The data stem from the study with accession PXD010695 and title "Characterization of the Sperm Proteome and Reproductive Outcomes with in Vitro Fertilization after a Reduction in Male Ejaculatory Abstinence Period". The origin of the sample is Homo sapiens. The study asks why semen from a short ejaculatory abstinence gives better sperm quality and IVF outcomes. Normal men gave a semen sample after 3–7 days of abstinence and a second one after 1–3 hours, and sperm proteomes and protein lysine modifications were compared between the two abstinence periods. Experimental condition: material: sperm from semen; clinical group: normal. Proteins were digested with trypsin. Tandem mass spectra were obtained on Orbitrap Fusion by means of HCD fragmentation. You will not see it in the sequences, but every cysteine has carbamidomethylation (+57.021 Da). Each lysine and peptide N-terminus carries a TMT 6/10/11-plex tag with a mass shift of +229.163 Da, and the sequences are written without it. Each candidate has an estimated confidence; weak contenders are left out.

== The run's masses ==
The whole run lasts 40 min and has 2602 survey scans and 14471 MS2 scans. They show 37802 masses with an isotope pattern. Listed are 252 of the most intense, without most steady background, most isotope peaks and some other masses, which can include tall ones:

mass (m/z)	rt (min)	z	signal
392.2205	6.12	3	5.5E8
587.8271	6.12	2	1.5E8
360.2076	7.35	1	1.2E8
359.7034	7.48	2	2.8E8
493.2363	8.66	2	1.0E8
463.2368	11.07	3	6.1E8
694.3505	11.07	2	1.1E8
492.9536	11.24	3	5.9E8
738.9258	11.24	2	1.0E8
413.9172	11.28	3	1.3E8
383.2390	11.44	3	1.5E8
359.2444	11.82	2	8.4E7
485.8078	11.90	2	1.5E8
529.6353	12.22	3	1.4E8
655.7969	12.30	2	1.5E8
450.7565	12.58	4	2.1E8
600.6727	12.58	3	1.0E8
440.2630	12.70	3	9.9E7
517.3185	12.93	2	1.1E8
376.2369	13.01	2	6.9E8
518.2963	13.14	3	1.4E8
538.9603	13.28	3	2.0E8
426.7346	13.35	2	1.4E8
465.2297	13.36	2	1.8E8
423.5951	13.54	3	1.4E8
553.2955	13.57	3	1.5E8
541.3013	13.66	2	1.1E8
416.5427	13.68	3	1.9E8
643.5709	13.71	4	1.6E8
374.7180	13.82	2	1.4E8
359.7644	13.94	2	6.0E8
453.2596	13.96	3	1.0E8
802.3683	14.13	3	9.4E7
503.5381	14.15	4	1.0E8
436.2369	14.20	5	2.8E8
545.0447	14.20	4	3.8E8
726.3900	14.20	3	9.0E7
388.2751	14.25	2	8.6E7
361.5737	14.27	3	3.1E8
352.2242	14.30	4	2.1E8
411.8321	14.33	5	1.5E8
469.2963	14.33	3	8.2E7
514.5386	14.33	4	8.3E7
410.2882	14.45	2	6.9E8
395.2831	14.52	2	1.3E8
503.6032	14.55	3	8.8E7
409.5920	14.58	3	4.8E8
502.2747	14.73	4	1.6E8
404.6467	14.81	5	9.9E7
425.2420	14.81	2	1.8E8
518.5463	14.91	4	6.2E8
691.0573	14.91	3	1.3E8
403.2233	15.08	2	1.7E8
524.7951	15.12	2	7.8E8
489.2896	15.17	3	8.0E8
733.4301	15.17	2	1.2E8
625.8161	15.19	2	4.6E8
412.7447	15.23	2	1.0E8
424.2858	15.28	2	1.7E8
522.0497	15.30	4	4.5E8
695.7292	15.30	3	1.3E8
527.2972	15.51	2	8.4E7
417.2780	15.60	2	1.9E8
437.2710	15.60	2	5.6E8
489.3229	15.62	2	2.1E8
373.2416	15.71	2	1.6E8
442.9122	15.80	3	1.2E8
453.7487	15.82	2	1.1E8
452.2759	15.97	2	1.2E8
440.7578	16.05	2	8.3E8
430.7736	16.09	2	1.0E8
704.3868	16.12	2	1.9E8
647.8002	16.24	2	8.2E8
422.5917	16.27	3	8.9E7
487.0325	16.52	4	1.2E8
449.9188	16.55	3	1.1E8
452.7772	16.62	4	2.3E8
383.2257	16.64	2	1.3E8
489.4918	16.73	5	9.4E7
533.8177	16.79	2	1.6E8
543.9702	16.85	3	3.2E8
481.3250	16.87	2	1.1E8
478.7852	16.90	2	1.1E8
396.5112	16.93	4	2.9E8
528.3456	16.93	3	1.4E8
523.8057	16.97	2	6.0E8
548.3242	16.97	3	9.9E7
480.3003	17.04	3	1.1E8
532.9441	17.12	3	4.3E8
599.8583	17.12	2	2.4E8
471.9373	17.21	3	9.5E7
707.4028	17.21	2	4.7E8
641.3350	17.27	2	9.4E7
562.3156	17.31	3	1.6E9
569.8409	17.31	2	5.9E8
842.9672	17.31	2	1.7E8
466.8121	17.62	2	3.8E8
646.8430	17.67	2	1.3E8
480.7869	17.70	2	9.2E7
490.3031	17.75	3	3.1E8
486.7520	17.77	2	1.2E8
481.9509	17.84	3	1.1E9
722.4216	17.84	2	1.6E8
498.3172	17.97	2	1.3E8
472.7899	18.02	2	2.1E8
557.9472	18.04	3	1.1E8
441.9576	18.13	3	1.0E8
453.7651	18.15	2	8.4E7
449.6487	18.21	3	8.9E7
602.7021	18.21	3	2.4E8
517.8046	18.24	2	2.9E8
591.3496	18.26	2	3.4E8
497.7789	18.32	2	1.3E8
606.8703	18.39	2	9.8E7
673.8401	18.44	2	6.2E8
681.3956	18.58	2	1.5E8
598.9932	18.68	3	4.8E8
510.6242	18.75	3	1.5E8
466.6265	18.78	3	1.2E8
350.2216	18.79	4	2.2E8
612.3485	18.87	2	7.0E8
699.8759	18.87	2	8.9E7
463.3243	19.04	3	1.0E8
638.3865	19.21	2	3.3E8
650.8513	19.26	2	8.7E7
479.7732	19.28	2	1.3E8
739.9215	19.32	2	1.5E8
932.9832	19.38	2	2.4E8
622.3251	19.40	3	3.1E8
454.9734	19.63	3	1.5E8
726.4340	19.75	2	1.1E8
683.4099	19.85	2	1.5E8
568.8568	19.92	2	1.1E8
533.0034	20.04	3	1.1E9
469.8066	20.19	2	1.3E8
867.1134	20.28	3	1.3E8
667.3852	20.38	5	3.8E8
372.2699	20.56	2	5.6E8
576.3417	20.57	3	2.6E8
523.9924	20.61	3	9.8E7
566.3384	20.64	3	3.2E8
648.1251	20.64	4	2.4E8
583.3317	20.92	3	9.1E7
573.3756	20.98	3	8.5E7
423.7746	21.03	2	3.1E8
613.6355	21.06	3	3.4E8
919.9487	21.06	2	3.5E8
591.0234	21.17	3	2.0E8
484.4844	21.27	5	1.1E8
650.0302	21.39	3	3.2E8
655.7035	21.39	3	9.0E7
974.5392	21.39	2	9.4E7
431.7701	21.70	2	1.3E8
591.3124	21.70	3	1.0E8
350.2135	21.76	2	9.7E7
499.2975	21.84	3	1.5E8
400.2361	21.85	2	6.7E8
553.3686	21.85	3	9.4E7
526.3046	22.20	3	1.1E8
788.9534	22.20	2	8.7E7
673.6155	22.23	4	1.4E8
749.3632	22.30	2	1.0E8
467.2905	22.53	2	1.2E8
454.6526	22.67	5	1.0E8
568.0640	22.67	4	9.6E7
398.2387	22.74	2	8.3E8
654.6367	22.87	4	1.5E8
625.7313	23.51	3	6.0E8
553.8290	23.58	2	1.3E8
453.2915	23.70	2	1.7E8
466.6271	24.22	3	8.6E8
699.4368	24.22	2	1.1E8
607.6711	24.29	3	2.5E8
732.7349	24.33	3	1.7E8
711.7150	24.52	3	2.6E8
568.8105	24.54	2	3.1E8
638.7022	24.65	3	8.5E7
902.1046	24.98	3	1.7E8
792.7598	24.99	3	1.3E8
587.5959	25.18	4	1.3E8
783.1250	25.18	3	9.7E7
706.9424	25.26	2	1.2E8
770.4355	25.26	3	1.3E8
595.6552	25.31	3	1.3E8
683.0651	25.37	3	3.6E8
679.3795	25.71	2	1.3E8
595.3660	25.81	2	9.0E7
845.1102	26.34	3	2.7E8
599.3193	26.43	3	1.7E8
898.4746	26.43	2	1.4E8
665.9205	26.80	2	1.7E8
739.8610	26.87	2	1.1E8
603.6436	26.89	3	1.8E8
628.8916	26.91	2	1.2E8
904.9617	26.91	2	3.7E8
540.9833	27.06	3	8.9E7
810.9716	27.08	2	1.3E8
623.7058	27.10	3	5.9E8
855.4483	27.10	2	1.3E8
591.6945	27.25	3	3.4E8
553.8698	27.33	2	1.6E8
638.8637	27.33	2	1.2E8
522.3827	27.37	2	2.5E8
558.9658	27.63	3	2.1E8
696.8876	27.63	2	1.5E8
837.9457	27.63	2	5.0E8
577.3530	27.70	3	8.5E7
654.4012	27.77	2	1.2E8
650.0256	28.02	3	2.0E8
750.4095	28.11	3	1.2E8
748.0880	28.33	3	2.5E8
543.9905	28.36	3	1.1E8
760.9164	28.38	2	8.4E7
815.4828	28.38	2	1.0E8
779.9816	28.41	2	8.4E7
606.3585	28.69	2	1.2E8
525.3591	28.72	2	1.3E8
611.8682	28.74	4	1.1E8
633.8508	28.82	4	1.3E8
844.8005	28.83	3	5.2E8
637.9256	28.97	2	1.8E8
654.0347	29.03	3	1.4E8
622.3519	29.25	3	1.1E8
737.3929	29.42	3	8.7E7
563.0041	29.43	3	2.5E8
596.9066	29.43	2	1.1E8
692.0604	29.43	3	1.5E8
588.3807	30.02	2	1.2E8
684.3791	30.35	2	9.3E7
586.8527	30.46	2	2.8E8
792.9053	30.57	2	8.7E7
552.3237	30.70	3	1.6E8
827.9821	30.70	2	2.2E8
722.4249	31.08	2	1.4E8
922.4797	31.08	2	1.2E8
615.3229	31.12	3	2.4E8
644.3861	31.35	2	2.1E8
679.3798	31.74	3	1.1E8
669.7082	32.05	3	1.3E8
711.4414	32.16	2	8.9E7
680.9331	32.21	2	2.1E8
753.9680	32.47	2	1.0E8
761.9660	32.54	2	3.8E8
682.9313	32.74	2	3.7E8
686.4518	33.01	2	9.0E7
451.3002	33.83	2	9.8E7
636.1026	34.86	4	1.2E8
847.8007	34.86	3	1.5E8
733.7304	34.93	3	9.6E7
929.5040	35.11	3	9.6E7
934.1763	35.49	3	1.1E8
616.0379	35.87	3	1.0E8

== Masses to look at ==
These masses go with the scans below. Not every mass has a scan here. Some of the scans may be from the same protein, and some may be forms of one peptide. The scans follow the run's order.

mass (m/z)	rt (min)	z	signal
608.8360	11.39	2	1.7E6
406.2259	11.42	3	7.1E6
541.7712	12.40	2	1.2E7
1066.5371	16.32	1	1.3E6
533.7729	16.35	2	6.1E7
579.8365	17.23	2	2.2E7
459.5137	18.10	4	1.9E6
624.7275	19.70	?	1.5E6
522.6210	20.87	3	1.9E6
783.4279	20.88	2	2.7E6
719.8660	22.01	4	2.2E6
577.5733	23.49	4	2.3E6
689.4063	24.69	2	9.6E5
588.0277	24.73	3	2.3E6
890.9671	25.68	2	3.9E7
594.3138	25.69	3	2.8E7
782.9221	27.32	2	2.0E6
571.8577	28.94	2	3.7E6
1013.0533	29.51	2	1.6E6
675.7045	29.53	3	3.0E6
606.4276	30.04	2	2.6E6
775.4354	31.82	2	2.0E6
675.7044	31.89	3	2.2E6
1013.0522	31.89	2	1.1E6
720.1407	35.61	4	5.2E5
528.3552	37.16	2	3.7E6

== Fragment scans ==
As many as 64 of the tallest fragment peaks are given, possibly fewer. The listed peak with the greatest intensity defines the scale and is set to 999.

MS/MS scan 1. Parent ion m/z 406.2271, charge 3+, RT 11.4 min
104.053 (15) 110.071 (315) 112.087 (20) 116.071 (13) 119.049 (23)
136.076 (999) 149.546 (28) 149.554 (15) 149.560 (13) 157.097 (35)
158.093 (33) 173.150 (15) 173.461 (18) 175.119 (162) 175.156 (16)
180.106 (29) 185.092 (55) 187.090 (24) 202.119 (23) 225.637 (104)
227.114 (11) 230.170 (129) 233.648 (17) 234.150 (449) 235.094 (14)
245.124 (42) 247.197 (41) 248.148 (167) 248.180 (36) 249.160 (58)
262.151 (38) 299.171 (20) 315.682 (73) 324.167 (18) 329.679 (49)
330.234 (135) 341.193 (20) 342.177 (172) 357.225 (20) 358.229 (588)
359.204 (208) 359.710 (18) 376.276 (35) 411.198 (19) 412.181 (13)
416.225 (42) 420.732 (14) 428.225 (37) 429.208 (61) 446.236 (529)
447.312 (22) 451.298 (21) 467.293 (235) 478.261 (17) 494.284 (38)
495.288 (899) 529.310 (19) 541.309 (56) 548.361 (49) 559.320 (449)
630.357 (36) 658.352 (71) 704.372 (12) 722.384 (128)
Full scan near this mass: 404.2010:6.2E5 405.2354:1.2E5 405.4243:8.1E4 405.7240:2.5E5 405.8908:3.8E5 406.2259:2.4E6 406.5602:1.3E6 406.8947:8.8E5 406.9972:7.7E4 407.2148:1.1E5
Annotation: 175.119 y1 | 262.151 y2 | 359.204 y3 | 180.106 y3++ | 446.236 y4 | 559.320 y5 | 722.384 y6 | 358.229 b1 | 495.288 b2 | 248.148 b2++ | 658.352 b3 | 329.679 b3++ | 478.261 b6++ | 158.093 y1-NH3 | 245.124 y2-NH3 | 341.193 y3-H2O | 342.177 y3-NH3 | 428.225 y4-H2O | 429.208 y4-NH3 | 541.309 y5-H2O | 704.372 y6-H2O | 420.732 b5-H2O++ | 330.234 a1 | 467.293 a2 | 630.357 a3 | 157.097 SP-CO internal | 185.092 SP internal | 110.071 imm(H) | 112.087 imm(R-NH3) | 136.076 imm(Y) | 230.170 whole tag
Likeliest peptide: QHYLSPSR [0.99]
Protein: Epididymal secretory protein E3-beta (EDDM3B, P56851)

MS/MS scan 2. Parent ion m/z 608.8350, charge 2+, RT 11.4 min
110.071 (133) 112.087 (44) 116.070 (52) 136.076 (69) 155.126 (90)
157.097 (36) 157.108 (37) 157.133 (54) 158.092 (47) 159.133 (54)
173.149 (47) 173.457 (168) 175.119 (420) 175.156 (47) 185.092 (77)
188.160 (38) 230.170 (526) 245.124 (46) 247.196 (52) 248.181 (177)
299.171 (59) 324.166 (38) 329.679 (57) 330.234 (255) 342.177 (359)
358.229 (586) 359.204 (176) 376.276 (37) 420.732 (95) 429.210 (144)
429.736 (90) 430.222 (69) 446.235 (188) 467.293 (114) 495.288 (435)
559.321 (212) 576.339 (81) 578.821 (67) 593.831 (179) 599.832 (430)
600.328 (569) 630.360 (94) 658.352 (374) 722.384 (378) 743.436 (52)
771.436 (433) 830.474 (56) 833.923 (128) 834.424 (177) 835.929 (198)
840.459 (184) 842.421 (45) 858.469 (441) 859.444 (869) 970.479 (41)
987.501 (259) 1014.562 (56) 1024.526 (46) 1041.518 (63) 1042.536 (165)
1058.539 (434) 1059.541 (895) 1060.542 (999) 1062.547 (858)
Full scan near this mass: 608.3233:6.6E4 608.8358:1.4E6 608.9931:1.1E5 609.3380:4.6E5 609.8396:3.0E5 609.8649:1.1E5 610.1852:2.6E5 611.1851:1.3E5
The same neutral mass as scan 1, in a different charge state and at about the same time. Recurring here: that scan's b1, b2, b3, y1, y3, y4, y5 and y6.
Annotation: 175.119 y1 | 359.204 y3 | 446.235 y4 | 559.321 y5 | 722.384 y6 | 859.444 y7 | 430.222 y7++ | 358.229 b1 | 495.288 b2 | 658.352 b3 | 771.436 b4 | 858.469 b5 | 429.736 b5++ | 157.108 y1-H2O | 158.092 y1-NH3 | 245.124 y2-NH3 | 342.177 y3-NH3 | 429.210 y4-NH3 | 842.421 y7-NH3 | 840.459 b5-H2O | 420.732 b5-H2O++ | 330.234 a1 | 467.293 a2 | 630.360 a3 | 743.436 a4 | 830.474 a5 | 599.832 precursor-H2O++ | 600.328 precursor-NH3++ | 157.097 SP-CO internal | 185.092 SP internal | 110.071 imm(H) | 112.087 imm(R-NH3) | 136.076 imm(Y) | 230.170 whole tag
Likeliest peptide: QHYLSPSR [0.99]
Protein: Epididymal secretory protein E3-beta (EDDM3B, P56851)

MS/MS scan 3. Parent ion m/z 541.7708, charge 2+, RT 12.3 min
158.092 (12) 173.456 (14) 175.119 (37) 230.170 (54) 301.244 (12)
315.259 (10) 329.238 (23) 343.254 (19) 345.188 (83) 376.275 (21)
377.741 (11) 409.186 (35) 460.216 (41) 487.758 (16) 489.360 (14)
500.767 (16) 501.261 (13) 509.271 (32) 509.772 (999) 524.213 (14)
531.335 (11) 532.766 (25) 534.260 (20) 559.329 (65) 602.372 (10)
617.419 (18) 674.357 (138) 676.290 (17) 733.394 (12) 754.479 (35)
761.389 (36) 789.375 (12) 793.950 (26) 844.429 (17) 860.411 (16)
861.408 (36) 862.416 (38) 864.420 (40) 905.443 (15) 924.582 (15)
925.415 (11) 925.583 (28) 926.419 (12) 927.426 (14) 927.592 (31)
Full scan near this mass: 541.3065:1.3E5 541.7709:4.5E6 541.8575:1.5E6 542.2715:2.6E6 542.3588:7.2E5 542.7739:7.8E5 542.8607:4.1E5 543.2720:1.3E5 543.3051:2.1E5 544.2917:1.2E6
Annotation: 175.119 y1 | 409.186 y3 | 524.213 y4 | 343.254 b1 | 559.329 b3 | 674.357 b4 | 761.389 b5 | 158.092 y1-NH3 | 345.188 y3-CH4SO | 460.216 y4-CH4SO | 676.290 y6-CH4SO | 844.429 b6-CH4SO | 315.259 a1 | 531.335 a3 | 733.394 a5 | 509.772 precursor-CH4SO++ | 532.766 precursor-H2O++ | 230.170 whole tag
Likeliest peptide: LTDDSM[Oxidation]R [0.98]
Protein: Tektin-5 (TEKT5, Q96M29)

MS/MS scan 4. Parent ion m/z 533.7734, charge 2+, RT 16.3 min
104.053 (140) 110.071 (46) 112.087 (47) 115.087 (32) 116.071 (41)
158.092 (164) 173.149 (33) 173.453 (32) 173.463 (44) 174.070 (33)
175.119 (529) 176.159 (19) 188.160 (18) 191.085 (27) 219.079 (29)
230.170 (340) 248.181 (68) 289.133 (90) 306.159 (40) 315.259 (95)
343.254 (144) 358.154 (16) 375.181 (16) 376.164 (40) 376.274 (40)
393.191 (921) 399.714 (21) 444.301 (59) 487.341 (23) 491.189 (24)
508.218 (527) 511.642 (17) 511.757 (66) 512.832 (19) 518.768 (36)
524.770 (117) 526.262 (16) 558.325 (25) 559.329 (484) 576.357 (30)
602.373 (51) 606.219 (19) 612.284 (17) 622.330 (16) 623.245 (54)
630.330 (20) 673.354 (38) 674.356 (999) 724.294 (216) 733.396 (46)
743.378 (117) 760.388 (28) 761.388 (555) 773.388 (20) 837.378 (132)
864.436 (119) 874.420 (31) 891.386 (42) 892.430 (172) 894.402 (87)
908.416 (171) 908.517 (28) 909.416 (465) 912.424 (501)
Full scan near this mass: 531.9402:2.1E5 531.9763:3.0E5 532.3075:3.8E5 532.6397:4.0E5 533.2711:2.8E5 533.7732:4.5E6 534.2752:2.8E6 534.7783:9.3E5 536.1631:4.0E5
Compared with scan 3, the neutral mass is about 15.99 Da lighter. Shared peaks include scan 3's b1, b3, b4, b5 and y1. Shifted by that mass: that scan's y3 to 393.191, y4 to 508.218.
Annotation: 175.119 y1 | 306.159 y2 | 393.191 y3 | 508.218 y4 | 623.245 y5 | 724.294 y6 | 343.254 b1 | 444.301 b2 | 559.329 b3 | 674.356 b4 | 761.388 b5 | 892.430 b6 | 158.092 y1-NH3 | 289.133 y2-NH3 | 375.181 y3-H2O | 376.164 y3-NH3 | 491.189 y4-NH3 | 606.219 y5-NH3 | 743.378 b5-H2O | 874.420 b6-H2O | 315.259 a1 | 733.396 a5 | 864.436 a6 | 524.770 precursor-H2O++ | 191.085 SM-CO internal | 219.079 SM internal | 104.053 imm(M) | 112.087 imm(R-NH3) | 230.170 whole tag
Likeliest peptide: LTDDSMR [0.99]
Protein: Tektin-5 (TEKT5, Q96M29)

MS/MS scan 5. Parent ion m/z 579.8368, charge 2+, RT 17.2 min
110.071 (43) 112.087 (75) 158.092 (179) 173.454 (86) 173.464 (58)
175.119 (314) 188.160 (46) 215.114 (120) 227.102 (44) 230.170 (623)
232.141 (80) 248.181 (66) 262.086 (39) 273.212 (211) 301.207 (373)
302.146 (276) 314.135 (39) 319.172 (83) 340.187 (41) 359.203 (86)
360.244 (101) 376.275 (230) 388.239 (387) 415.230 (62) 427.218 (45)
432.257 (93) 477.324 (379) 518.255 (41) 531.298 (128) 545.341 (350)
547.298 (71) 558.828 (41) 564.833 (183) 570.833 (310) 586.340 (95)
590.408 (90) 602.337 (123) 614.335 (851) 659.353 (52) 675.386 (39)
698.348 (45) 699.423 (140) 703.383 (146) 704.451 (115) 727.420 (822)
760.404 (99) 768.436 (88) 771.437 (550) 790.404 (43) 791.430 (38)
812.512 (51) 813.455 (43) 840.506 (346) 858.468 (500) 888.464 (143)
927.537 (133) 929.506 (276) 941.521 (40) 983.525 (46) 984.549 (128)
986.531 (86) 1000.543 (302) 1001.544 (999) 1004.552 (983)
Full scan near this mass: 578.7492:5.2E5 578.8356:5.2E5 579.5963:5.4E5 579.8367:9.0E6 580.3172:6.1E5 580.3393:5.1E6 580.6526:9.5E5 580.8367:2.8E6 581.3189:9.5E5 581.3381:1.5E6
Annotation: 175.119 y1 | 232.141 y2 | 319.172 y3 | 432.257 y4 | 545.341 y5 | 771.437 y7 | 858.468 y8 | 301.207 b1 | 388.239 b2 | 614.335 b4 | 727.420 b5 | 840.506 b6 | 927.537 b7 | 984.549 b8 | 158.092 y1-NH3 | 215.114 y2-NH3 | 302.146 y3-NH3 | 415.230 y4-NH3 | 273.212 a1 | 360.244 a2 | 586.340 a4 | 699.423 a5 | 812.512 a6 | 570.833 precursor-H2O++ | 227.102 PE internal | 314.135 SPE internal | 340.187 PEI internal | 427.218 SPEI internal | 112.087 imm(R-NH3) | 230.170 whole tag
Likeliest peptide: ASPEIISGR [0.99]
Protein: Mitochondrial pyruvate carrier 1-like protein (MPC1L, P0DKB6)

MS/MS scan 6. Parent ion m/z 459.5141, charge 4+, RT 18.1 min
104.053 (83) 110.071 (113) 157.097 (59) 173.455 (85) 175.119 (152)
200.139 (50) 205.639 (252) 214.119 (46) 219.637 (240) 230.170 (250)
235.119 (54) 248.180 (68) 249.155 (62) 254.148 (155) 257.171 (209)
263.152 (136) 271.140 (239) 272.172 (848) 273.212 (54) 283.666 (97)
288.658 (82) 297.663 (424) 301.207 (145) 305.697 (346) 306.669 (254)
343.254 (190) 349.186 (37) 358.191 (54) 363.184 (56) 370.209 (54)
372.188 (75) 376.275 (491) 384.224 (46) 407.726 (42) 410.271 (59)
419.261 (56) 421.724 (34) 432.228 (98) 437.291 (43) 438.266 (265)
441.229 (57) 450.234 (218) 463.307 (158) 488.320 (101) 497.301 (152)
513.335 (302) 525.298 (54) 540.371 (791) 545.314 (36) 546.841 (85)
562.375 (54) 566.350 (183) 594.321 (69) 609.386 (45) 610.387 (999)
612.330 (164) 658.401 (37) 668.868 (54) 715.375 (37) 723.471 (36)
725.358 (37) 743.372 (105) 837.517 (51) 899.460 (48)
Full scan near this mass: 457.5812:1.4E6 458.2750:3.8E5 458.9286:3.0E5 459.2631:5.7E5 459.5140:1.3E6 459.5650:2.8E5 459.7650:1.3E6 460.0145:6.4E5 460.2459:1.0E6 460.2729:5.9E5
Annotation: 376.275 y1 | 513.335 y2 | 257.171 y2++ | 610.387 y3 | 305.697 y3++ | 723.471 y4 | 837.517 y5 | 419.261 y5++ | 497.301 y7++ | 546.841 y8++ | 301.207 b1 | 438.266 b2 | 219.637 b2++ | 525.298 b3 | 263.152 b3++ | 612.330 b4 | 306.669 b4++ | 743.372 b5 | 372.188 b5++ | 421.724 b6++ | 899.460 b7 | 450.234 b7++ | 254.148 b3-H2O++ | 594.321 b4-H2O | 297.663 b4-H2O++ | 725.358 b5-H2O | 363.184 b5-H2O++ | 441.229 b7-H2O++ | 273.212 a1 | 410.271 a2 | 715.375 a5 | 157.097 VG internal | 214.119 VN internal | 235.119 PH internal | 271.140 GVN internal | 370.209 VGVN internal | 384.224 GVNL internal | 104.053 imm(M) | 110.071 imm(H) | 230.170 whole tag
Likeliest peptide: AHSSMVGVNLPHK [0.99]
Protein: Phosphoglycerate kinase 2 (PGK2, P07205)

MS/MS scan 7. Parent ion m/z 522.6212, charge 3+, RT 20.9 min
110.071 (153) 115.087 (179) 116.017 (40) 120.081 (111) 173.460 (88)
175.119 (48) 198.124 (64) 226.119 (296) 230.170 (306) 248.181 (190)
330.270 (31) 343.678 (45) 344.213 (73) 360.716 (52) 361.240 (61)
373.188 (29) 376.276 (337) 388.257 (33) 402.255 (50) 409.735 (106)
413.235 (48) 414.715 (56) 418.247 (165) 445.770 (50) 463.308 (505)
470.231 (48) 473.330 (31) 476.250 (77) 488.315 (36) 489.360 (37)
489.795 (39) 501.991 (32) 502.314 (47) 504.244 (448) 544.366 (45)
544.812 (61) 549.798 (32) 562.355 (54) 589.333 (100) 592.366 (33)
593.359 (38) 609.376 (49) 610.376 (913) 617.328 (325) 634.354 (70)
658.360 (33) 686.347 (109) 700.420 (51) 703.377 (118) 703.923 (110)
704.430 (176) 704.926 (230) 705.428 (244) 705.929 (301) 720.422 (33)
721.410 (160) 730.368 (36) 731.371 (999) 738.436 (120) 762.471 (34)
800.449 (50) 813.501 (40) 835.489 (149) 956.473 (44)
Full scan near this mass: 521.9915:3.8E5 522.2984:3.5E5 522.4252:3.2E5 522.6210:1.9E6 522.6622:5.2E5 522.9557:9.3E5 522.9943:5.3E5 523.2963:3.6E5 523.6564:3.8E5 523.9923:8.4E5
Annotation: 376.276 y1 | 463.308 y2 | 610.376 y3 | 738.436 y4 | 835.489 y5 | 418.247 y5++ | 344.213 b1 | 504.244 b2 | 617.328 b3 | 731.371 b4 | 956.473 b6 | 592.366 y3-H2O | 720.422 y4-H2O | 721.410 y4-NH3 | 360.716 y4-H2O++ | 409.735 y5-NH3++ | 476.250 a2 | 589.333 a3 | 703.377 a4 | 198.124 PQ-CO internal | 226.119 PQ internal | 373.188 PQF internal | 120.081 imm(F) | 230.170 whole tag
Likeliest peptide: NCLNPQFSK [0.99]
Protein: Copine-3 (CPNE3, O75131)

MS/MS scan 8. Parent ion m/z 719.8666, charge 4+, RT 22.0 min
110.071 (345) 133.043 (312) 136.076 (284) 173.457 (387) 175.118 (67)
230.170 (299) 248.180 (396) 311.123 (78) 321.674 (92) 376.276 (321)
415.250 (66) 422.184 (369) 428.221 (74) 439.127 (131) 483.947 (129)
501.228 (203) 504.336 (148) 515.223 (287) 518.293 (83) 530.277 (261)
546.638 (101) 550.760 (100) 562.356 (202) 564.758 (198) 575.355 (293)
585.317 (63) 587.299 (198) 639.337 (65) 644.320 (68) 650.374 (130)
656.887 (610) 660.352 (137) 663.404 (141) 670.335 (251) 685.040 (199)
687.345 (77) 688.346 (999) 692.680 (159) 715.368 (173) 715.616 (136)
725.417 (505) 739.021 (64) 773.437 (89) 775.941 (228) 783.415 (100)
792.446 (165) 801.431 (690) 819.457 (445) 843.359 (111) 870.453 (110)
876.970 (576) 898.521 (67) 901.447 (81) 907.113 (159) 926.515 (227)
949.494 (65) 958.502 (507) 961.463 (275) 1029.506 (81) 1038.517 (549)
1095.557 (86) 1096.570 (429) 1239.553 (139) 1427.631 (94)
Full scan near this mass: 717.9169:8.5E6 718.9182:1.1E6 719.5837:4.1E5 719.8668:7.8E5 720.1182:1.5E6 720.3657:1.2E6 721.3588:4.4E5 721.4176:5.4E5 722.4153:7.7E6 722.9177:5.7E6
Annotation: 376.276 y1 | 562.356 y2 | 663.404 y3 | 792.446 y4 | 575.355 y5++ | 656.887 y6++ | 725.417 y7++ | 483.947 y7+++ | 775.941 y8++ | 819.457 y9++ | 546.638 y9+++ | 876.970 y10++ | 958.502 y11++ | 639.337 y11+++ | 1038.517 y12++ | 692.680 y12+++ | 415.250 b2 | 530.277 b3 | 587.299 b4 | 688.346 b5 | 801.431 b6 | 961.463 b7 | 1239.553 b9 | 1427.631 b11 | 949.494 y11-H2O++ | 1029.506 y12-H2O++ | 670.335 b5-H2O | 783.415 b6-H2O | 660.352 a5 | 773.437 a6 | 715.368 precursor-H2O++++ | 715.616 precursor-NH3++++ | 439.127 CYD internal | 650.374 YKE internal | 110.071 imm(H) | 133.043 imm(C(cam)) | 136.076 imm(Y) | 230.170 whole tag
Likeliest peptide: NADGTICYDSTHYKETWK [0.99]
Protein: Aldo-keto reductase family 1 member A1 (AKR1A1, P14550)

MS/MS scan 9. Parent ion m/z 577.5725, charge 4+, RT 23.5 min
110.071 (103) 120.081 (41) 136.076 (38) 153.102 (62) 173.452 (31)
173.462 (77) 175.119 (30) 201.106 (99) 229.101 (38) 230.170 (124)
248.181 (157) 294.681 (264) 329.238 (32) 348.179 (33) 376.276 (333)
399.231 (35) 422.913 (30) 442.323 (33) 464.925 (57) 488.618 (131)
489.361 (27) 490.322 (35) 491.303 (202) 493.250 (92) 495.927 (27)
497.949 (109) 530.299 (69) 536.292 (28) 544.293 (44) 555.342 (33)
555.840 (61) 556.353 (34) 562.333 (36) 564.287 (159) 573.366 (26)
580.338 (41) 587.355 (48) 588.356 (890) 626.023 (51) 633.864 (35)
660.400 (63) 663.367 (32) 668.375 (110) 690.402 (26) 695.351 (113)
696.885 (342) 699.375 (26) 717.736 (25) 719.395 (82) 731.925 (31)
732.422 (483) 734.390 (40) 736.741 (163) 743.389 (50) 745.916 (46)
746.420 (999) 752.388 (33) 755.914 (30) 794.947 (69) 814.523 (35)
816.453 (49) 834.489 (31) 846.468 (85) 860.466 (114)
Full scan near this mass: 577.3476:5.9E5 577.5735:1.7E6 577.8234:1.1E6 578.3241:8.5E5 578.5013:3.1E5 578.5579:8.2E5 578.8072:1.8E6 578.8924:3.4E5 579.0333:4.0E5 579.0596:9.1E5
Annotation: 376.276 y1 | 491.303 y2 | 588.356 y3 | 294.681 y3++ | 719.395 y4 | 816.453 y5 | 699.375 y11++ | 755.914 y12++ | 329.238 b1 | 442.323 b2 | 573.366 b3 | 660.400 b4 | 399.231 b5++ | 562.333 b8++ | 668.375 b10++ | 696.885 b11++ | 464.925 b11+++ | 746.420 b12++ | 497.949 b12+++ | 794.947 b13++ | 530.299 b13+++ | 860.466 b14++ | 201.106 PM-CO internal | 229.101 PM internal | 110.071 imm(H) | 230.170 whole tag
Likeliest peptide: VLMSHLGRPDGVPMPDK [0.99]
Protein: Phosphoglycerate kinase 2 (PGK2, P07205) (or a close relative)

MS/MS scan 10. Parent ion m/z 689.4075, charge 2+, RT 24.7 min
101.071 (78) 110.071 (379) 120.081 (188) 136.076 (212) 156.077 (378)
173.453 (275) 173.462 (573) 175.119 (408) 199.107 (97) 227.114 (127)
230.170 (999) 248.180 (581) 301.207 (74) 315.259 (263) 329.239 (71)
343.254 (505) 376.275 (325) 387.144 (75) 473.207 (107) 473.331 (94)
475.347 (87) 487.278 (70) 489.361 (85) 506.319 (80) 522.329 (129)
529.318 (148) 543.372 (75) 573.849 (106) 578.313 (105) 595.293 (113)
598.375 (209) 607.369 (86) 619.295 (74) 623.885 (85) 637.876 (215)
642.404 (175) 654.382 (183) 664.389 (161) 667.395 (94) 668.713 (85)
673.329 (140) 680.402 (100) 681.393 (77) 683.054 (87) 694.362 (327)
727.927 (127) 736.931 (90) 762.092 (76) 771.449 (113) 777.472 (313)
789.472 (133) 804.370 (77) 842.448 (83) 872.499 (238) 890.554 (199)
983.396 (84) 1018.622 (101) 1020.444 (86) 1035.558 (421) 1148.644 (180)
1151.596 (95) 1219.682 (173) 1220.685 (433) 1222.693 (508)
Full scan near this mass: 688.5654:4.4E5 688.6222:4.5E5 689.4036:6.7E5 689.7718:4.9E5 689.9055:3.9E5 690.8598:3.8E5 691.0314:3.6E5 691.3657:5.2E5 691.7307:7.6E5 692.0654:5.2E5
Annotation: 175.119 y1 | 771.449 y7 | 872.499 y8 | 1035.558 y9 | 343.254 b1 | 506.319 b2 | 607.369 b3 | 664.389 b4 | 777.472 b5 | 890.554 b6 | 1018.622 b7 | 315.259 a1 | 680.402 precursor-H2O++ | 101.071 imm(Q) | 136.076 imm(Y) | 230.170 whole tag
Likeliest peptide: LYTGLIQGQR [0.99]
Protein: Methylmalonic aciduria type A protein, mitochondrial (MMAA, Q8IVH4)

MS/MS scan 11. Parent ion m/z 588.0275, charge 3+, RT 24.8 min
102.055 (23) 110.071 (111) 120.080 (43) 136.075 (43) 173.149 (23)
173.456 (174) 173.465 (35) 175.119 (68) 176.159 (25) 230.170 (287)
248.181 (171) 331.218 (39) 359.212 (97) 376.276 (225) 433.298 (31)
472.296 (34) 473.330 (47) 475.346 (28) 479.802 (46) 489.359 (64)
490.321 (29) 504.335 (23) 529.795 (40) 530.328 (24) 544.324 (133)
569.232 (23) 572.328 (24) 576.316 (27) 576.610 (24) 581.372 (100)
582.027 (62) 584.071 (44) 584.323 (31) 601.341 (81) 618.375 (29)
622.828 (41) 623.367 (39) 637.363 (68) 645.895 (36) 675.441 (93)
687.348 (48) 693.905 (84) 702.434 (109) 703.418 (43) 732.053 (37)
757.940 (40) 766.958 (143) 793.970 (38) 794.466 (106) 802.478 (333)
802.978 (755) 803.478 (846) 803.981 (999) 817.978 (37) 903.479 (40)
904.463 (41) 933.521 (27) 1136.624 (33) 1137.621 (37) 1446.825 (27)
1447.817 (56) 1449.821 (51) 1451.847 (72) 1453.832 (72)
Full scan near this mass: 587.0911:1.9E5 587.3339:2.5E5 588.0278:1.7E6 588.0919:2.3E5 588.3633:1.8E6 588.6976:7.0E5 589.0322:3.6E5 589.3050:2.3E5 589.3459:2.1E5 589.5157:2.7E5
Annotation: 376.276 y1 | 489.359 y2 | 675.441 y3 | 581.372 y5++ | 645.895 y6++ | 702.434 y7++ | 359.212 b1 | 472.296 b2 | 601.341 b3 | 479.802 b4++ | 544.324 b5++ | 637.363 b6++ | 693.905 b7++ | 331.218 a1 | 582.027 precursor-H2O+++ | 102.055 imm(E) | 230.170 whole tag
Likeliest peptide: EIEKEWLK [0.99]
Protein: Coiled-coil domain-containing protein 146 (CCDC146, Q8IYE0)

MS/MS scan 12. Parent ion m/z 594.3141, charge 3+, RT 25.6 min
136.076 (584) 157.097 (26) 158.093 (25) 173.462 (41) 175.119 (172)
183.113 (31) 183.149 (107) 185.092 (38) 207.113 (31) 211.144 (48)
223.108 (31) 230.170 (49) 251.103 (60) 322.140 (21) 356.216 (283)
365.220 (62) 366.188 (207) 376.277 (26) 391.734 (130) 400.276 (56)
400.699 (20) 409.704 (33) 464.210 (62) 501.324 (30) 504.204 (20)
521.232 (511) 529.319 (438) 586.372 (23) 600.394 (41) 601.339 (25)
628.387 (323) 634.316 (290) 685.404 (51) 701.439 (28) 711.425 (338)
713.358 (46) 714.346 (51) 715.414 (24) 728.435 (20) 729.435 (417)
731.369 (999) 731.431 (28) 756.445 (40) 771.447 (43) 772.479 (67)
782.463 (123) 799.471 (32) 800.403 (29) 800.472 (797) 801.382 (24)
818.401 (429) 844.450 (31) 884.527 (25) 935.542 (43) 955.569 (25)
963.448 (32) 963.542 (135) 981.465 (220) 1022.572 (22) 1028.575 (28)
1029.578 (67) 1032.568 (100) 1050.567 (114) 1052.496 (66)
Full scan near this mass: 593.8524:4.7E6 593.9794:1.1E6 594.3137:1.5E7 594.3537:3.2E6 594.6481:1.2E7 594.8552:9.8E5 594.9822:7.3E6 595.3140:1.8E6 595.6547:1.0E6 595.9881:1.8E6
Annotation: 175.119 y1 | 464.210 y4 | 521.232 y5 | 634.316 y6 | 731.369 y7 | 366.188 y7++ | 818.401 y8 | 409.704 y8++ | 981.465 y9 | 1052.496 y10 | 400.276 b2 | 529.319 b3 | 628.387 b4 | 729.435 b5 | 800.472 b6 | 963.542 b7 | 1050.567 b8 | 158.093 y1-NH3 | 504.204 y5-NH3 | 713.358 y7-H2O | 714.346 y7-NH3 | 801.382 y8-NH3 | 400.699 y8-H2O++ | 963.448 y9-H2O | 711.425 b5-H2O | 782.463 b6-H2O | 501.324 a3 | 600.394 a4 | 701.439 a5 | 772.479 a6 | 935.542 a7 | 1022.572 a8 | 157.097 SP-CO internal | 183.149 PL-CO internal | 185.092 SP internal | 211.144 PL internal | 223.108 YS-CO internal | 251.103 YS internal | 322.140 AYS internal | 136.076 imm(Y) | 230.170 whole tag
Likeliest peptide: GLEVTAYSPLGSSDR [0.99]
Protein: Aldo-keto reductase family 1 member A1 (AKR1A1, P14550)
Probable second peptide in the scan: LEELGLAGR/2 at m/z 593.85, with 586.372 y6 | 601.339 b3 | 715.414 y7 | 771.447 b5 | 844.450 y8 | 884.527 b6 | 955.569 b7

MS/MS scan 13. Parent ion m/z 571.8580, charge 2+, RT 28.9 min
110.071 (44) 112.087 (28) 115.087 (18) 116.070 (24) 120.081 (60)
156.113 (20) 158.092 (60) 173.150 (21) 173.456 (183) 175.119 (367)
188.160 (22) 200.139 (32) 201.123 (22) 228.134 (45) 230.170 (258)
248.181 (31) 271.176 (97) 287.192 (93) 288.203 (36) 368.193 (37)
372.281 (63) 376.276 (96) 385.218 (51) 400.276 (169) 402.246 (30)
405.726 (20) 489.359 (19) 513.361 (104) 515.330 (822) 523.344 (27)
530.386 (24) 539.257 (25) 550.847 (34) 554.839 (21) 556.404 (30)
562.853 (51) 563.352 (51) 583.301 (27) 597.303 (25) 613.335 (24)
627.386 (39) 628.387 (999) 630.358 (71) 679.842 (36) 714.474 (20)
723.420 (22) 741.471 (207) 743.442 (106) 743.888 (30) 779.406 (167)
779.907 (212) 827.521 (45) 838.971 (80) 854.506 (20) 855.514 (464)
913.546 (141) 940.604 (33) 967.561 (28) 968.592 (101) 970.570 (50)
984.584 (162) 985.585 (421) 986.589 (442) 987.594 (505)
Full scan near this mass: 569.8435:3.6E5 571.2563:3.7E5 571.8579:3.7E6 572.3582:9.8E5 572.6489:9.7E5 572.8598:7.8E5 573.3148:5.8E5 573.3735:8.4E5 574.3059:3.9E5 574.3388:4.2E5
Annotation: 175.119 y1 | 288.203 y2 | 402.246 y3 | 515.330 y4 | 630.358 y5 | 743.442 y6 | 287.192 b1 | 400.276 b2 | 513.361 b3 | 628.387 b4 | 741.471 b5 | 855.514 b6 | 968.592 b7 | 158.092 y1-NH3 | 271.176 y2-NH3 | 385.218 y3-NH3 | 613.335 y5-NH3 | 372.281 a2 | 827.521 a6 | 940.604 a7 | 562.853 precursor-H2O++ | 200.139 LN-CO internal | 228.134 LN internal | 112.087 imm(R-NH3) | 230.170 whole tag | 563.352 precursor-H2O++ 13C
Likeliest peptide: GILDLNLR [0.99]
Protein: Coiled-coil domain-containing protein 146 (CCDC146, Q8IYE0)

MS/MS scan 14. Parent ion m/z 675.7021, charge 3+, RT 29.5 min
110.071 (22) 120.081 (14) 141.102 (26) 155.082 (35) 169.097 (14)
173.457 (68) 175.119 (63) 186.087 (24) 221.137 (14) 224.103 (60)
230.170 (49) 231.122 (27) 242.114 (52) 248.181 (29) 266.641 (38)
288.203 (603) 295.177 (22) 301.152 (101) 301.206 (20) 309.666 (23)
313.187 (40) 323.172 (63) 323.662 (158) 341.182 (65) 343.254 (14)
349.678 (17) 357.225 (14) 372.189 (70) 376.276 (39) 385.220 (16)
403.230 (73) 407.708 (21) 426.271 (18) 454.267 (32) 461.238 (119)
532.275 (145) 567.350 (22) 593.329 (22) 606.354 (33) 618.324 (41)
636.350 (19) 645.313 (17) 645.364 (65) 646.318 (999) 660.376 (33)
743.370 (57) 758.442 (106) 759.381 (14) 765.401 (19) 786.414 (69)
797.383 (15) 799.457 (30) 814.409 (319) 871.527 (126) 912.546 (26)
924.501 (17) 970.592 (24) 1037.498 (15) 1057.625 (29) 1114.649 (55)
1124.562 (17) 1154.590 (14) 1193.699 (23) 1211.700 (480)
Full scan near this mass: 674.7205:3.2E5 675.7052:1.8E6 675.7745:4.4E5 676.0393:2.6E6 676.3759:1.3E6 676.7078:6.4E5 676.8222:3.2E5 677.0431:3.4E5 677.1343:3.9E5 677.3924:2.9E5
Annotation: 175.119 y1 | 288.203 y2 | 403.230 y3 | 266.641 y4++ | 758.442 y6 | 871.527 y7 | 970.592 y8 | 1057.625 y9 | 1114.649 y10 | 1211.700 y11 | 606.354 y11++ | 301.206 b1 | 461.238 b2 | 532.275 b3 | 646.318 b4 | 743.370 b5 | 814.409 b6 | 1154.590 b10 | 385.220 y3-H2O | 1193.699 y11-H2O | 797.383 b6-NH3 | 1037.498 b9-H2O | 618.324 a4 | 786.414 a6 | 141.102 PA-CO internal | 155.082 PG internal | 169.097 PA internal | 186.087 AN internal | 224.103 PGS-H2O internal | 242.114 PGS internal | 323.172 PAPG internal | 341.182 PGSV internal | 454.267 PGSVI internal | 567.350 PGSVIL internal | 230.170 whole tag
Likeliest peptide: ACANPAPGSVILLEN[Deamidated]LR [0.99]
Protein: Phosphoglycerate kinase 2 (PGK2, P07205)

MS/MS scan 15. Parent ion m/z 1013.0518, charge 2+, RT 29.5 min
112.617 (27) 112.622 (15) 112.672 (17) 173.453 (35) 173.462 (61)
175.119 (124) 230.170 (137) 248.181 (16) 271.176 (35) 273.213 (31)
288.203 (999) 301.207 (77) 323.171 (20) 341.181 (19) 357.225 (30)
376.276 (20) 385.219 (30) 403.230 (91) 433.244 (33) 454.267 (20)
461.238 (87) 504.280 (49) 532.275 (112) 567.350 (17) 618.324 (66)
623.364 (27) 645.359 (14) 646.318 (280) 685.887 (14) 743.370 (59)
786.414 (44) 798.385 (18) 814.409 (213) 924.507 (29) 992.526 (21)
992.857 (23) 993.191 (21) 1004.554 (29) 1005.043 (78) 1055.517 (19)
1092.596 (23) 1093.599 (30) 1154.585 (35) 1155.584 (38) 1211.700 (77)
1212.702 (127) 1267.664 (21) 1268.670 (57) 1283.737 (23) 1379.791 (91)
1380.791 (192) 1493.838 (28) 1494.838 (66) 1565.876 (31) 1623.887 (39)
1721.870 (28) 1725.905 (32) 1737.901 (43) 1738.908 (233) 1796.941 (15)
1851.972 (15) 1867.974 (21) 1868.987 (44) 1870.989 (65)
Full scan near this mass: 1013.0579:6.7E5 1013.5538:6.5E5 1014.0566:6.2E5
The same neutral mass as scan 14, in a different charge state and at about the same time. Shared peaks include scan 14's b4, b5, b6, b10, y1, y2, y3 and y11.
Annotation: 175.119 y1 | 288.203 y2 | 403.230 y3 | 645.359 y5 | 1211.700 y11 | 1379.791 y13 | 301.207 b1 | 461.238 b2 | 532.275 b3 | 646.318 b4 | 743.370 b5 | 814.409 b6 | 1055.517 b9 | 1154.585 b10 | 1267.664 b11 | 1493.838 b13 | 1737.901 b15 | 271.176 y2-NH3 | 385.219 y3-H2O | 273.213 a1 | 433.244 a2 | 504.280 a3 | 618.324 a4 | 786.414 a6 | 323.171 PAPG internal | 341.181 PGSV internal | 454.267 PGSVI internal | 567.350 PGSVIL internal | 230.170 whole tag | 1155.584 b10 13C
Likeliest peptide: ACANPAPGSVILLEN[Deamidated]LR [0.99]
Protein: Phosphoglycerate kinase 2 (PGK2, P07205)

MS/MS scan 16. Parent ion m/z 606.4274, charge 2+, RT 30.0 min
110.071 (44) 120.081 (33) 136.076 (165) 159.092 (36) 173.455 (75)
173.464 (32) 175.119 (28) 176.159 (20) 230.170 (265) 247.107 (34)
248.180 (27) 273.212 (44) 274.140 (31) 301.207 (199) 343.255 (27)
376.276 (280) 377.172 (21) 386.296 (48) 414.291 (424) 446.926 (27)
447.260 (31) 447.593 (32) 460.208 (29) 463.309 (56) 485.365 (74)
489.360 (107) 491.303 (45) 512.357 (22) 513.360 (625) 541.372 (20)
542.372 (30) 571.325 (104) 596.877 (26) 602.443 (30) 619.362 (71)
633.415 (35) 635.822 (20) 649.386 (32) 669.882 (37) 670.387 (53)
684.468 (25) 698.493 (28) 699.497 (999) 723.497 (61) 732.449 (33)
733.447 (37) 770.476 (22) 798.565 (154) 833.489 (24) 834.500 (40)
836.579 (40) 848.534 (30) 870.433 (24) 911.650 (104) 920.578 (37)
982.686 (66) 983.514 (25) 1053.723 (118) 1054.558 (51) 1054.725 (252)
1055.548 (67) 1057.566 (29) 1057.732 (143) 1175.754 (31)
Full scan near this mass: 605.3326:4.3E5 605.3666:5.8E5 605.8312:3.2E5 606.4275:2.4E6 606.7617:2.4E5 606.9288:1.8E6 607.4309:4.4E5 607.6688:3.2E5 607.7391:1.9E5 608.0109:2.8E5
Annotation: 376.276 y1 | 489.360 y2 | 602.443 y3 | 699.497 y4 | 798.565 y5 | 911.650 y6 | 301.207 b1 | 414.291 b2 | 513.360 b3 | 723.497 b5 | 836.579 b6 | 273.212 a1 | 386.296 a2 | 485.365 a3 | 230.170 whole tag
Likeliest peptide: ALVPLLK [0.99]
Protein: S-adenosylmethionine decarboxylase proenzyme (AMD1, P17707)

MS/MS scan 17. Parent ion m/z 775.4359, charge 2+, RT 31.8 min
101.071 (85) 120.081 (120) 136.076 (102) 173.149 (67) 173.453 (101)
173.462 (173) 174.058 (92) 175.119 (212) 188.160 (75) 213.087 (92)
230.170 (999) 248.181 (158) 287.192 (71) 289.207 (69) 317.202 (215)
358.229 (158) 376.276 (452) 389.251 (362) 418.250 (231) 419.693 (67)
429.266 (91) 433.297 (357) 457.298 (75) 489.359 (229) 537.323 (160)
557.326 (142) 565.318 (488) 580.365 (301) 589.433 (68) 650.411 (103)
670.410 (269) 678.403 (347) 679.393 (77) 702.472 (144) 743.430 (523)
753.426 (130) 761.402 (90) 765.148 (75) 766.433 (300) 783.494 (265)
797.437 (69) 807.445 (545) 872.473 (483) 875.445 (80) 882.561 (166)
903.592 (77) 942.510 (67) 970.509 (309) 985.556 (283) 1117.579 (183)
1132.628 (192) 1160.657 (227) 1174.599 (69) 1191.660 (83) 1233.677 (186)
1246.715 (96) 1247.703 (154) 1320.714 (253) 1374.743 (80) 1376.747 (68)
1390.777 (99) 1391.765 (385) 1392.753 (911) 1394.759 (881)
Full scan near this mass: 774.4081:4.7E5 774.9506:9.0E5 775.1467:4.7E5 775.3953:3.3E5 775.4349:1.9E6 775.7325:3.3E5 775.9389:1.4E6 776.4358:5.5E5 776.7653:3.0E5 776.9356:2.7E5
Annotation: 376.276 y1 | 433.297 y2 | 580.365 y3 | 743.430 y4 | 872.473 y5 | 985.556 y6 | 1132.628 y7 | 1233.677 y8 | 317.202 b1 | 418.250 b2 | 565.318 b3 | 678.403 b4 | 807.445 b5 | 970.509 b6 | 1117.579 b7 | 1174.599 b8 | 289.207 a1 | 537.323 a3 | 650.411 a4 | 942.510 a6 | 766.433 precursor-H2O++ | 120.081 imm(F) | 136.076 imm(Y) | 230.170 whole tag
Likeliest peptide: STFIEYFGK [0.99]
Protein: Methylmalonic aciduria type A protein, mitochondrial (MMAA, Q8IVH4)
Probable second peptide in the scan: GAAGALLVYDITR/2 at m/z 774.95, with 175.119 y1 | 358.229 b2 | 389.251 y3 | 429.266 b3 | 557.326 b5 | 670.410 b6 | 783.494 b7 | 882.561 b8 | 1160.657 b10

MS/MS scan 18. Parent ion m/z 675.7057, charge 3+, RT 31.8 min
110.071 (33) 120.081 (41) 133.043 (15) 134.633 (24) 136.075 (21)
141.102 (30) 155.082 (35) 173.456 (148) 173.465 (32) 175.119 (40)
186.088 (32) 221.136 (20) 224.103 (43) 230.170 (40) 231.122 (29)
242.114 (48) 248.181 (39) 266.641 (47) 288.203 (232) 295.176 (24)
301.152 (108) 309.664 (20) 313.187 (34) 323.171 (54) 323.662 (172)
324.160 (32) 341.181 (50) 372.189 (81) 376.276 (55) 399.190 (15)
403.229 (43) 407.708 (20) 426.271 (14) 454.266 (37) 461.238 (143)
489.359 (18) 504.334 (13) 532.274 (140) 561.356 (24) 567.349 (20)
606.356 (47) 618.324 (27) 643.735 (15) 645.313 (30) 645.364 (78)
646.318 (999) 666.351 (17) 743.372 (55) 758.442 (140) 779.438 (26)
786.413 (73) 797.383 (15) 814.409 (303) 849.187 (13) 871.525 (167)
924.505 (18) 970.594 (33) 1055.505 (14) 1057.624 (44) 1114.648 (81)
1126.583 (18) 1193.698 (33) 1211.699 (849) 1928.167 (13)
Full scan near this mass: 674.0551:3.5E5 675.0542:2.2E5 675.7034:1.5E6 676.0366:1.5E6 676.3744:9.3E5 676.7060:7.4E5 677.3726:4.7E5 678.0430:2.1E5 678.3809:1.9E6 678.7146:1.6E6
The same neutral mass as scan 15, at another charge, but 2 min later. Shared peaks include that scan's b4, b5, b6, b9, y1, y2, y3 and y11.
Annotation: 175.119 y1 | 288.203 y2 | 403.229 y3 | 266.641 y4++ | 758.442 y6 | 871.525 y7 | 970.594 y8 | 1057.624 y9 | 1114.648 y10 | 1211.699 y11 | 606.356 y11++ | 461.238 b2 | 532.274 b3 | 646.318 b4 | 743.372 b5 | 814.409 b6 | 1055.505 b9 | 1193.698 y11-H2O | 797.383 b6-NH3 | 618.324 a4 | 786.413 a6 | 155.082 PG internal | 186.088 AN internal | 224.103 PGS-H2O internal | 242.114 PGS internal | 323.171 PAPG internal | 341.181 PGSV internal | 454.266 PGSVI internal | 567.349 PGSVIL internal | 133.043 imm(C(cam)) | 230.170 whole tag
Likeliest peptide: ACANPAPGSVILLEN[Deamidated]LR [0.99]
Protein: Phosphoglycerate kinase 2 (PGK2, P07205)

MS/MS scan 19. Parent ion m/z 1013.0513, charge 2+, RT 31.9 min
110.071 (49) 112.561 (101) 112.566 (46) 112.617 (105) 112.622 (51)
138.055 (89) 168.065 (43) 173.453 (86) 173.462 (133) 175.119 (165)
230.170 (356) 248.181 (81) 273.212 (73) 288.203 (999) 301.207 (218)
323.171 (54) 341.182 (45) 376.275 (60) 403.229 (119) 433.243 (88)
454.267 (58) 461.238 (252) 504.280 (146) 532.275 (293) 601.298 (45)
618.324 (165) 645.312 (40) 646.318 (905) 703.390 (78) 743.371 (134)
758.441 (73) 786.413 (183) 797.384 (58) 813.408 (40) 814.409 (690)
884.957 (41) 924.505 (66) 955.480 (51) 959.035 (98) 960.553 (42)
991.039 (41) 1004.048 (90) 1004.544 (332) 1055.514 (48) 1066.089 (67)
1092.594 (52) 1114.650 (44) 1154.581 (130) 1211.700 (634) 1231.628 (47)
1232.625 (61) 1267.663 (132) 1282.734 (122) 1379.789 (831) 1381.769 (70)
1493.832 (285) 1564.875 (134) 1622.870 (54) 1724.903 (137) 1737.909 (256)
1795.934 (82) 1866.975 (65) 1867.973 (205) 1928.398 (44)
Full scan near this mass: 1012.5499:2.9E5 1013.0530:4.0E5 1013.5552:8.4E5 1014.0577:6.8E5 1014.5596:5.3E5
The same precursor as scan 15, but 2 min later. The peaks in common include that scan's b11, b13, b15, y1, y2, y3, y11 and y13.
Annotation: 175.119 y1 | 288.203 y2 | 403.229 y3 | 758.441 y6 | 1114.650 y10 | 1211.700 y11 | 1282.734 y12 | 1379.789 y13 | 1564.875 y15 | 1724.903 y16 | 301.207 b1 | 461.238 b2 | 532.275 b3 | 646.318 b4 | 743.371 b5 | 814.409 b6 | 1055.514 b9 | 1154.581 b10 | 1267.663 b11 | 1493.832 b13 | 1622.870 b14 | 1737.909 b15 | 797.384 b6-NH3 | 273.212 a1 | 433.243 a2 | 504.280 a3 | 618.324 a4 | 786.413 a6 | 1004.048 precursor-H2O++ | 1004.544 precursor-NH3++ | 323.171 PAPG internal | 341.182 PGSV internal | 454.267 PGSVI internal | 230.170 whole tag
Likeliest peptide: ACANPAPGSVILLEN[Deamidated]LR [0.99]
Protein: Phosphoglycerate kinase 2 (PGK2, P07205)

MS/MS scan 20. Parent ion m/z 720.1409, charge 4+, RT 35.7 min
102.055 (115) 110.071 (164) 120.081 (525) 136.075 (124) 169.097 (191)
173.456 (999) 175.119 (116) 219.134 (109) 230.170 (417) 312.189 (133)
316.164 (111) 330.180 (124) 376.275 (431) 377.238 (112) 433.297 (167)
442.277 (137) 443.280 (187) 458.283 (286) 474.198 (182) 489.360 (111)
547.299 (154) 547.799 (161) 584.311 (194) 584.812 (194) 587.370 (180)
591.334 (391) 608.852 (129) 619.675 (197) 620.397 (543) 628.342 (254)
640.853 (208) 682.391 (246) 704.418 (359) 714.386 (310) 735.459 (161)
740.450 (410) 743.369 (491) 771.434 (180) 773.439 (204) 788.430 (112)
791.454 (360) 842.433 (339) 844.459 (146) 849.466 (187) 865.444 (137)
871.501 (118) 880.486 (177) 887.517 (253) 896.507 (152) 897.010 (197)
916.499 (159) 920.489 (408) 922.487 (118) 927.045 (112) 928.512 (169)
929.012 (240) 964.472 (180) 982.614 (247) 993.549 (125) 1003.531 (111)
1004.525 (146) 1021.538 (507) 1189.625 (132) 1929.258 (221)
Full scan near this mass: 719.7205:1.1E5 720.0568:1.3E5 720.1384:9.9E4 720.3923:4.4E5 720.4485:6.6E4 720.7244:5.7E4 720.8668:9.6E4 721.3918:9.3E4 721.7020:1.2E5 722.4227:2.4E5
Annotation: 376.275 y1 | 433.297 y2 | 788.430 y5 | 584.311 y8++ | 640.853 y9++ | 714.386 y10++ | 844.459 y12++ | 928.512 y14++ | 377.238 b1 | 591.334 b3 | 704.418 b4 | 791.454 b5 | 920.489 b6 | 1021.538 b7 | 1189.625 b9 | 587.370 y4-CH4SO | 608.852 y9-CH4SO++ | 682.391 y10-CH4SO++ | 896.507 y14-CH4SO++ | 773.439 b5-H2O | 1003.531 b7-H2O | 993.549 a7 | 316.164 PAF internal | 102.055 imm(E) | 110.071 imm(H) | 120.081 imm(F) | 230.170 whole tag | 584.812 y8++ 13C | 897.010 y14-CH4SO++ 13C | 929.012 y14++ 13C
Likeliest peptide: FVDLSETPAFIFLHELHAM[Oxidation]GK via the M+1 peak [0.99]
Protein: Coiled-coil domain-containing protein 146 (CCDC146, Q8IYE0)

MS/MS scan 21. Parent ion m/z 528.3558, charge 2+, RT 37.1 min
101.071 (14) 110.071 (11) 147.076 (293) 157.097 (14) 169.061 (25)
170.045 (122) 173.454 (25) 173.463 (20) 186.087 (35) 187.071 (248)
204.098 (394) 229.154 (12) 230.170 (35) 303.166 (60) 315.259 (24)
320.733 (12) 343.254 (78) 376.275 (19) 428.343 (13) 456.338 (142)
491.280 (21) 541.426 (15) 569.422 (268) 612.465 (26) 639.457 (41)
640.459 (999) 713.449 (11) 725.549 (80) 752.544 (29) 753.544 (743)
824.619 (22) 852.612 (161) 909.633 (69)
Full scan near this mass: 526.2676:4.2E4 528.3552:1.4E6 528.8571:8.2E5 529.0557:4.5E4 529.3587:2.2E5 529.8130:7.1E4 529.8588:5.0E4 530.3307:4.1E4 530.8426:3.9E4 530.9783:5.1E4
Annotation: 147.076 y1 | 204.098 y2 | 303.166 y3 | 713.449 y7 | 343.254 b1 | 456.338 b2 | 569.422 b3 | 640.459 b4 | 753.544 b5 | 852.612 b6 | 909.633 b7 | 186.087 y2-H2O | 187.071 y2-NH3 | 315.259 a1 | 428.343 a2 | 541.426 a3 | 612.465 a4 | 725.549 a5 | 824.619 a6 | 157.097 VG internal | 101.071 imm(Q) | 230.170 whole tag
Likeliest peptide: LLLAIVGQ [0.99]
Protein: Annexin A7 (ANXA7, P20073)

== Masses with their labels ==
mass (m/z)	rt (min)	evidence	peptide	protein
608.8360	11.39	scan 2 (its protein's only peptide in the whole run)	QHYLSPSR	EDDM3B (rests on one peptide)
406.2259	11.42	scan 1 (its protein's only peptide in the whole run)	QHYLSPSR	EDDM3B (rests on one peptide)
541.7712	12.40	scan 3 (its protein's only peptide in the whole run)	LTDDSM[Oxidation]R	TEKT5 (rests on one peptide)
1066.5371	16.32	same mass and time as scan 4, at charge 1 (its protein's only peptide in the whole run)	LTDDSMR	TEKT5 (rests on one peptide)
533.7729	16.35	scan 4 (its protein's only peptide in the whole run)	LTDDSMR	TEKT5 (rests on one peptide)
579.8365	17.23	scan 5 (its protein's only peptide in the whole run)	ASPEIISGR	MPC1L (rests on one peptide)
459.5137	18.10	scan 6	AHSSMVGVNLPHK	PGK2
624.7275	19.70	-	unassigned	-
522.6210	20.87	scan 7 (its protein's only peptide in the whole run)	NCLNPQFSK	CPNE3 (rests on one peptide)
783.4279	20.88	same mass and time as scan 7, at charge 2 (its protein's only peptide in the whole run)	NCLNPQFSK	CPNE3 (rests on one peptide)
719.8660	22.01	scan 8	NADGTICYDSTHYKETWK	AKR1A1
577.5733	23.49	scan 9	VLMSHLGRPDGVPMPDK	PGK2 (or a close relative)
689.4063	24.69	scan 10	LYTGLIQGQR	MMAA
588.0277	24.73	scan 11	EIEKEWLK	CCDC146
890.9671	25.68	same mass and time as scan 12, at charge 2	GLEVTAYSPLGSSDR	AKR1A1
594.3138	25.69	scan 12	GLEVTAYSPLGSSDR	AKR1A1
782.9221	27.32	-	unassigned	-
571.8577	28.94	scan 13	GILDLNLR	CCDC146
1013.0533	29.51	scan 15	ACANPAPGSVILLEN[Deamidated]LR	PGK2
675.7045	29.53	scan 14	ACANPAPGSVILLEN[Deamidated]LR	PGK2
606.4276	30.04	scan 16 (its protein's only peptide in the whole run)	ALVPLLK	AMD1 (rests on one peptide)
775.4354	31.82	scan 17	STFIEYFGK	MMAA
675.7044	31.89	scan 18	ACANPAPGSVILLEN[Deamidated]LR	PGK2
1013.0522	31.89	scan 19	ACANPAPGSVILLEN[Deamidated]LR	PGK2
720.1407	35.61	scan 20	FVDLSETPAFIFLHELHAM[Oxidation]GK via the M+1 peak	CCDC146
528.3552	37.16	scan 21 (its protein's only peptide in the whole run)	LLLAIVGQ	ANXA7 (rests on one peptide)

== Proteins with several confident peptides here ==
- Scans 6, 9, 14, 15, 18 and 19: 3 peptides of Phosphoglycerate kinase 2 (PGK2, P07205). These scans cover residues 59-75, 107-123 and 172-184 of its 417 residues. 1 of the peptides could also come from a close relative.
- Scans 8 and 12: 2 peptides of Aldo-keto reductase family 1 member A1 (AKR1A1, P14550). These scans cover residues 128-145 and 204-218 of its 325 residues.
- Scans 10 and 17: 2 peptides of Methylmalonic aciduria type A protein, mitochondrial (MMAA, Q8IVH4). These scans cover residues 89-98 and 157-165 of its 418 residues.
- Scans 11, 13 and 20: 3 peptides of Coiled-coil domain-containing protein 146 (CCDC146, Q8IYE0). These scans cover residues 38-58, 330-337 and 864-871 of its 955 residues.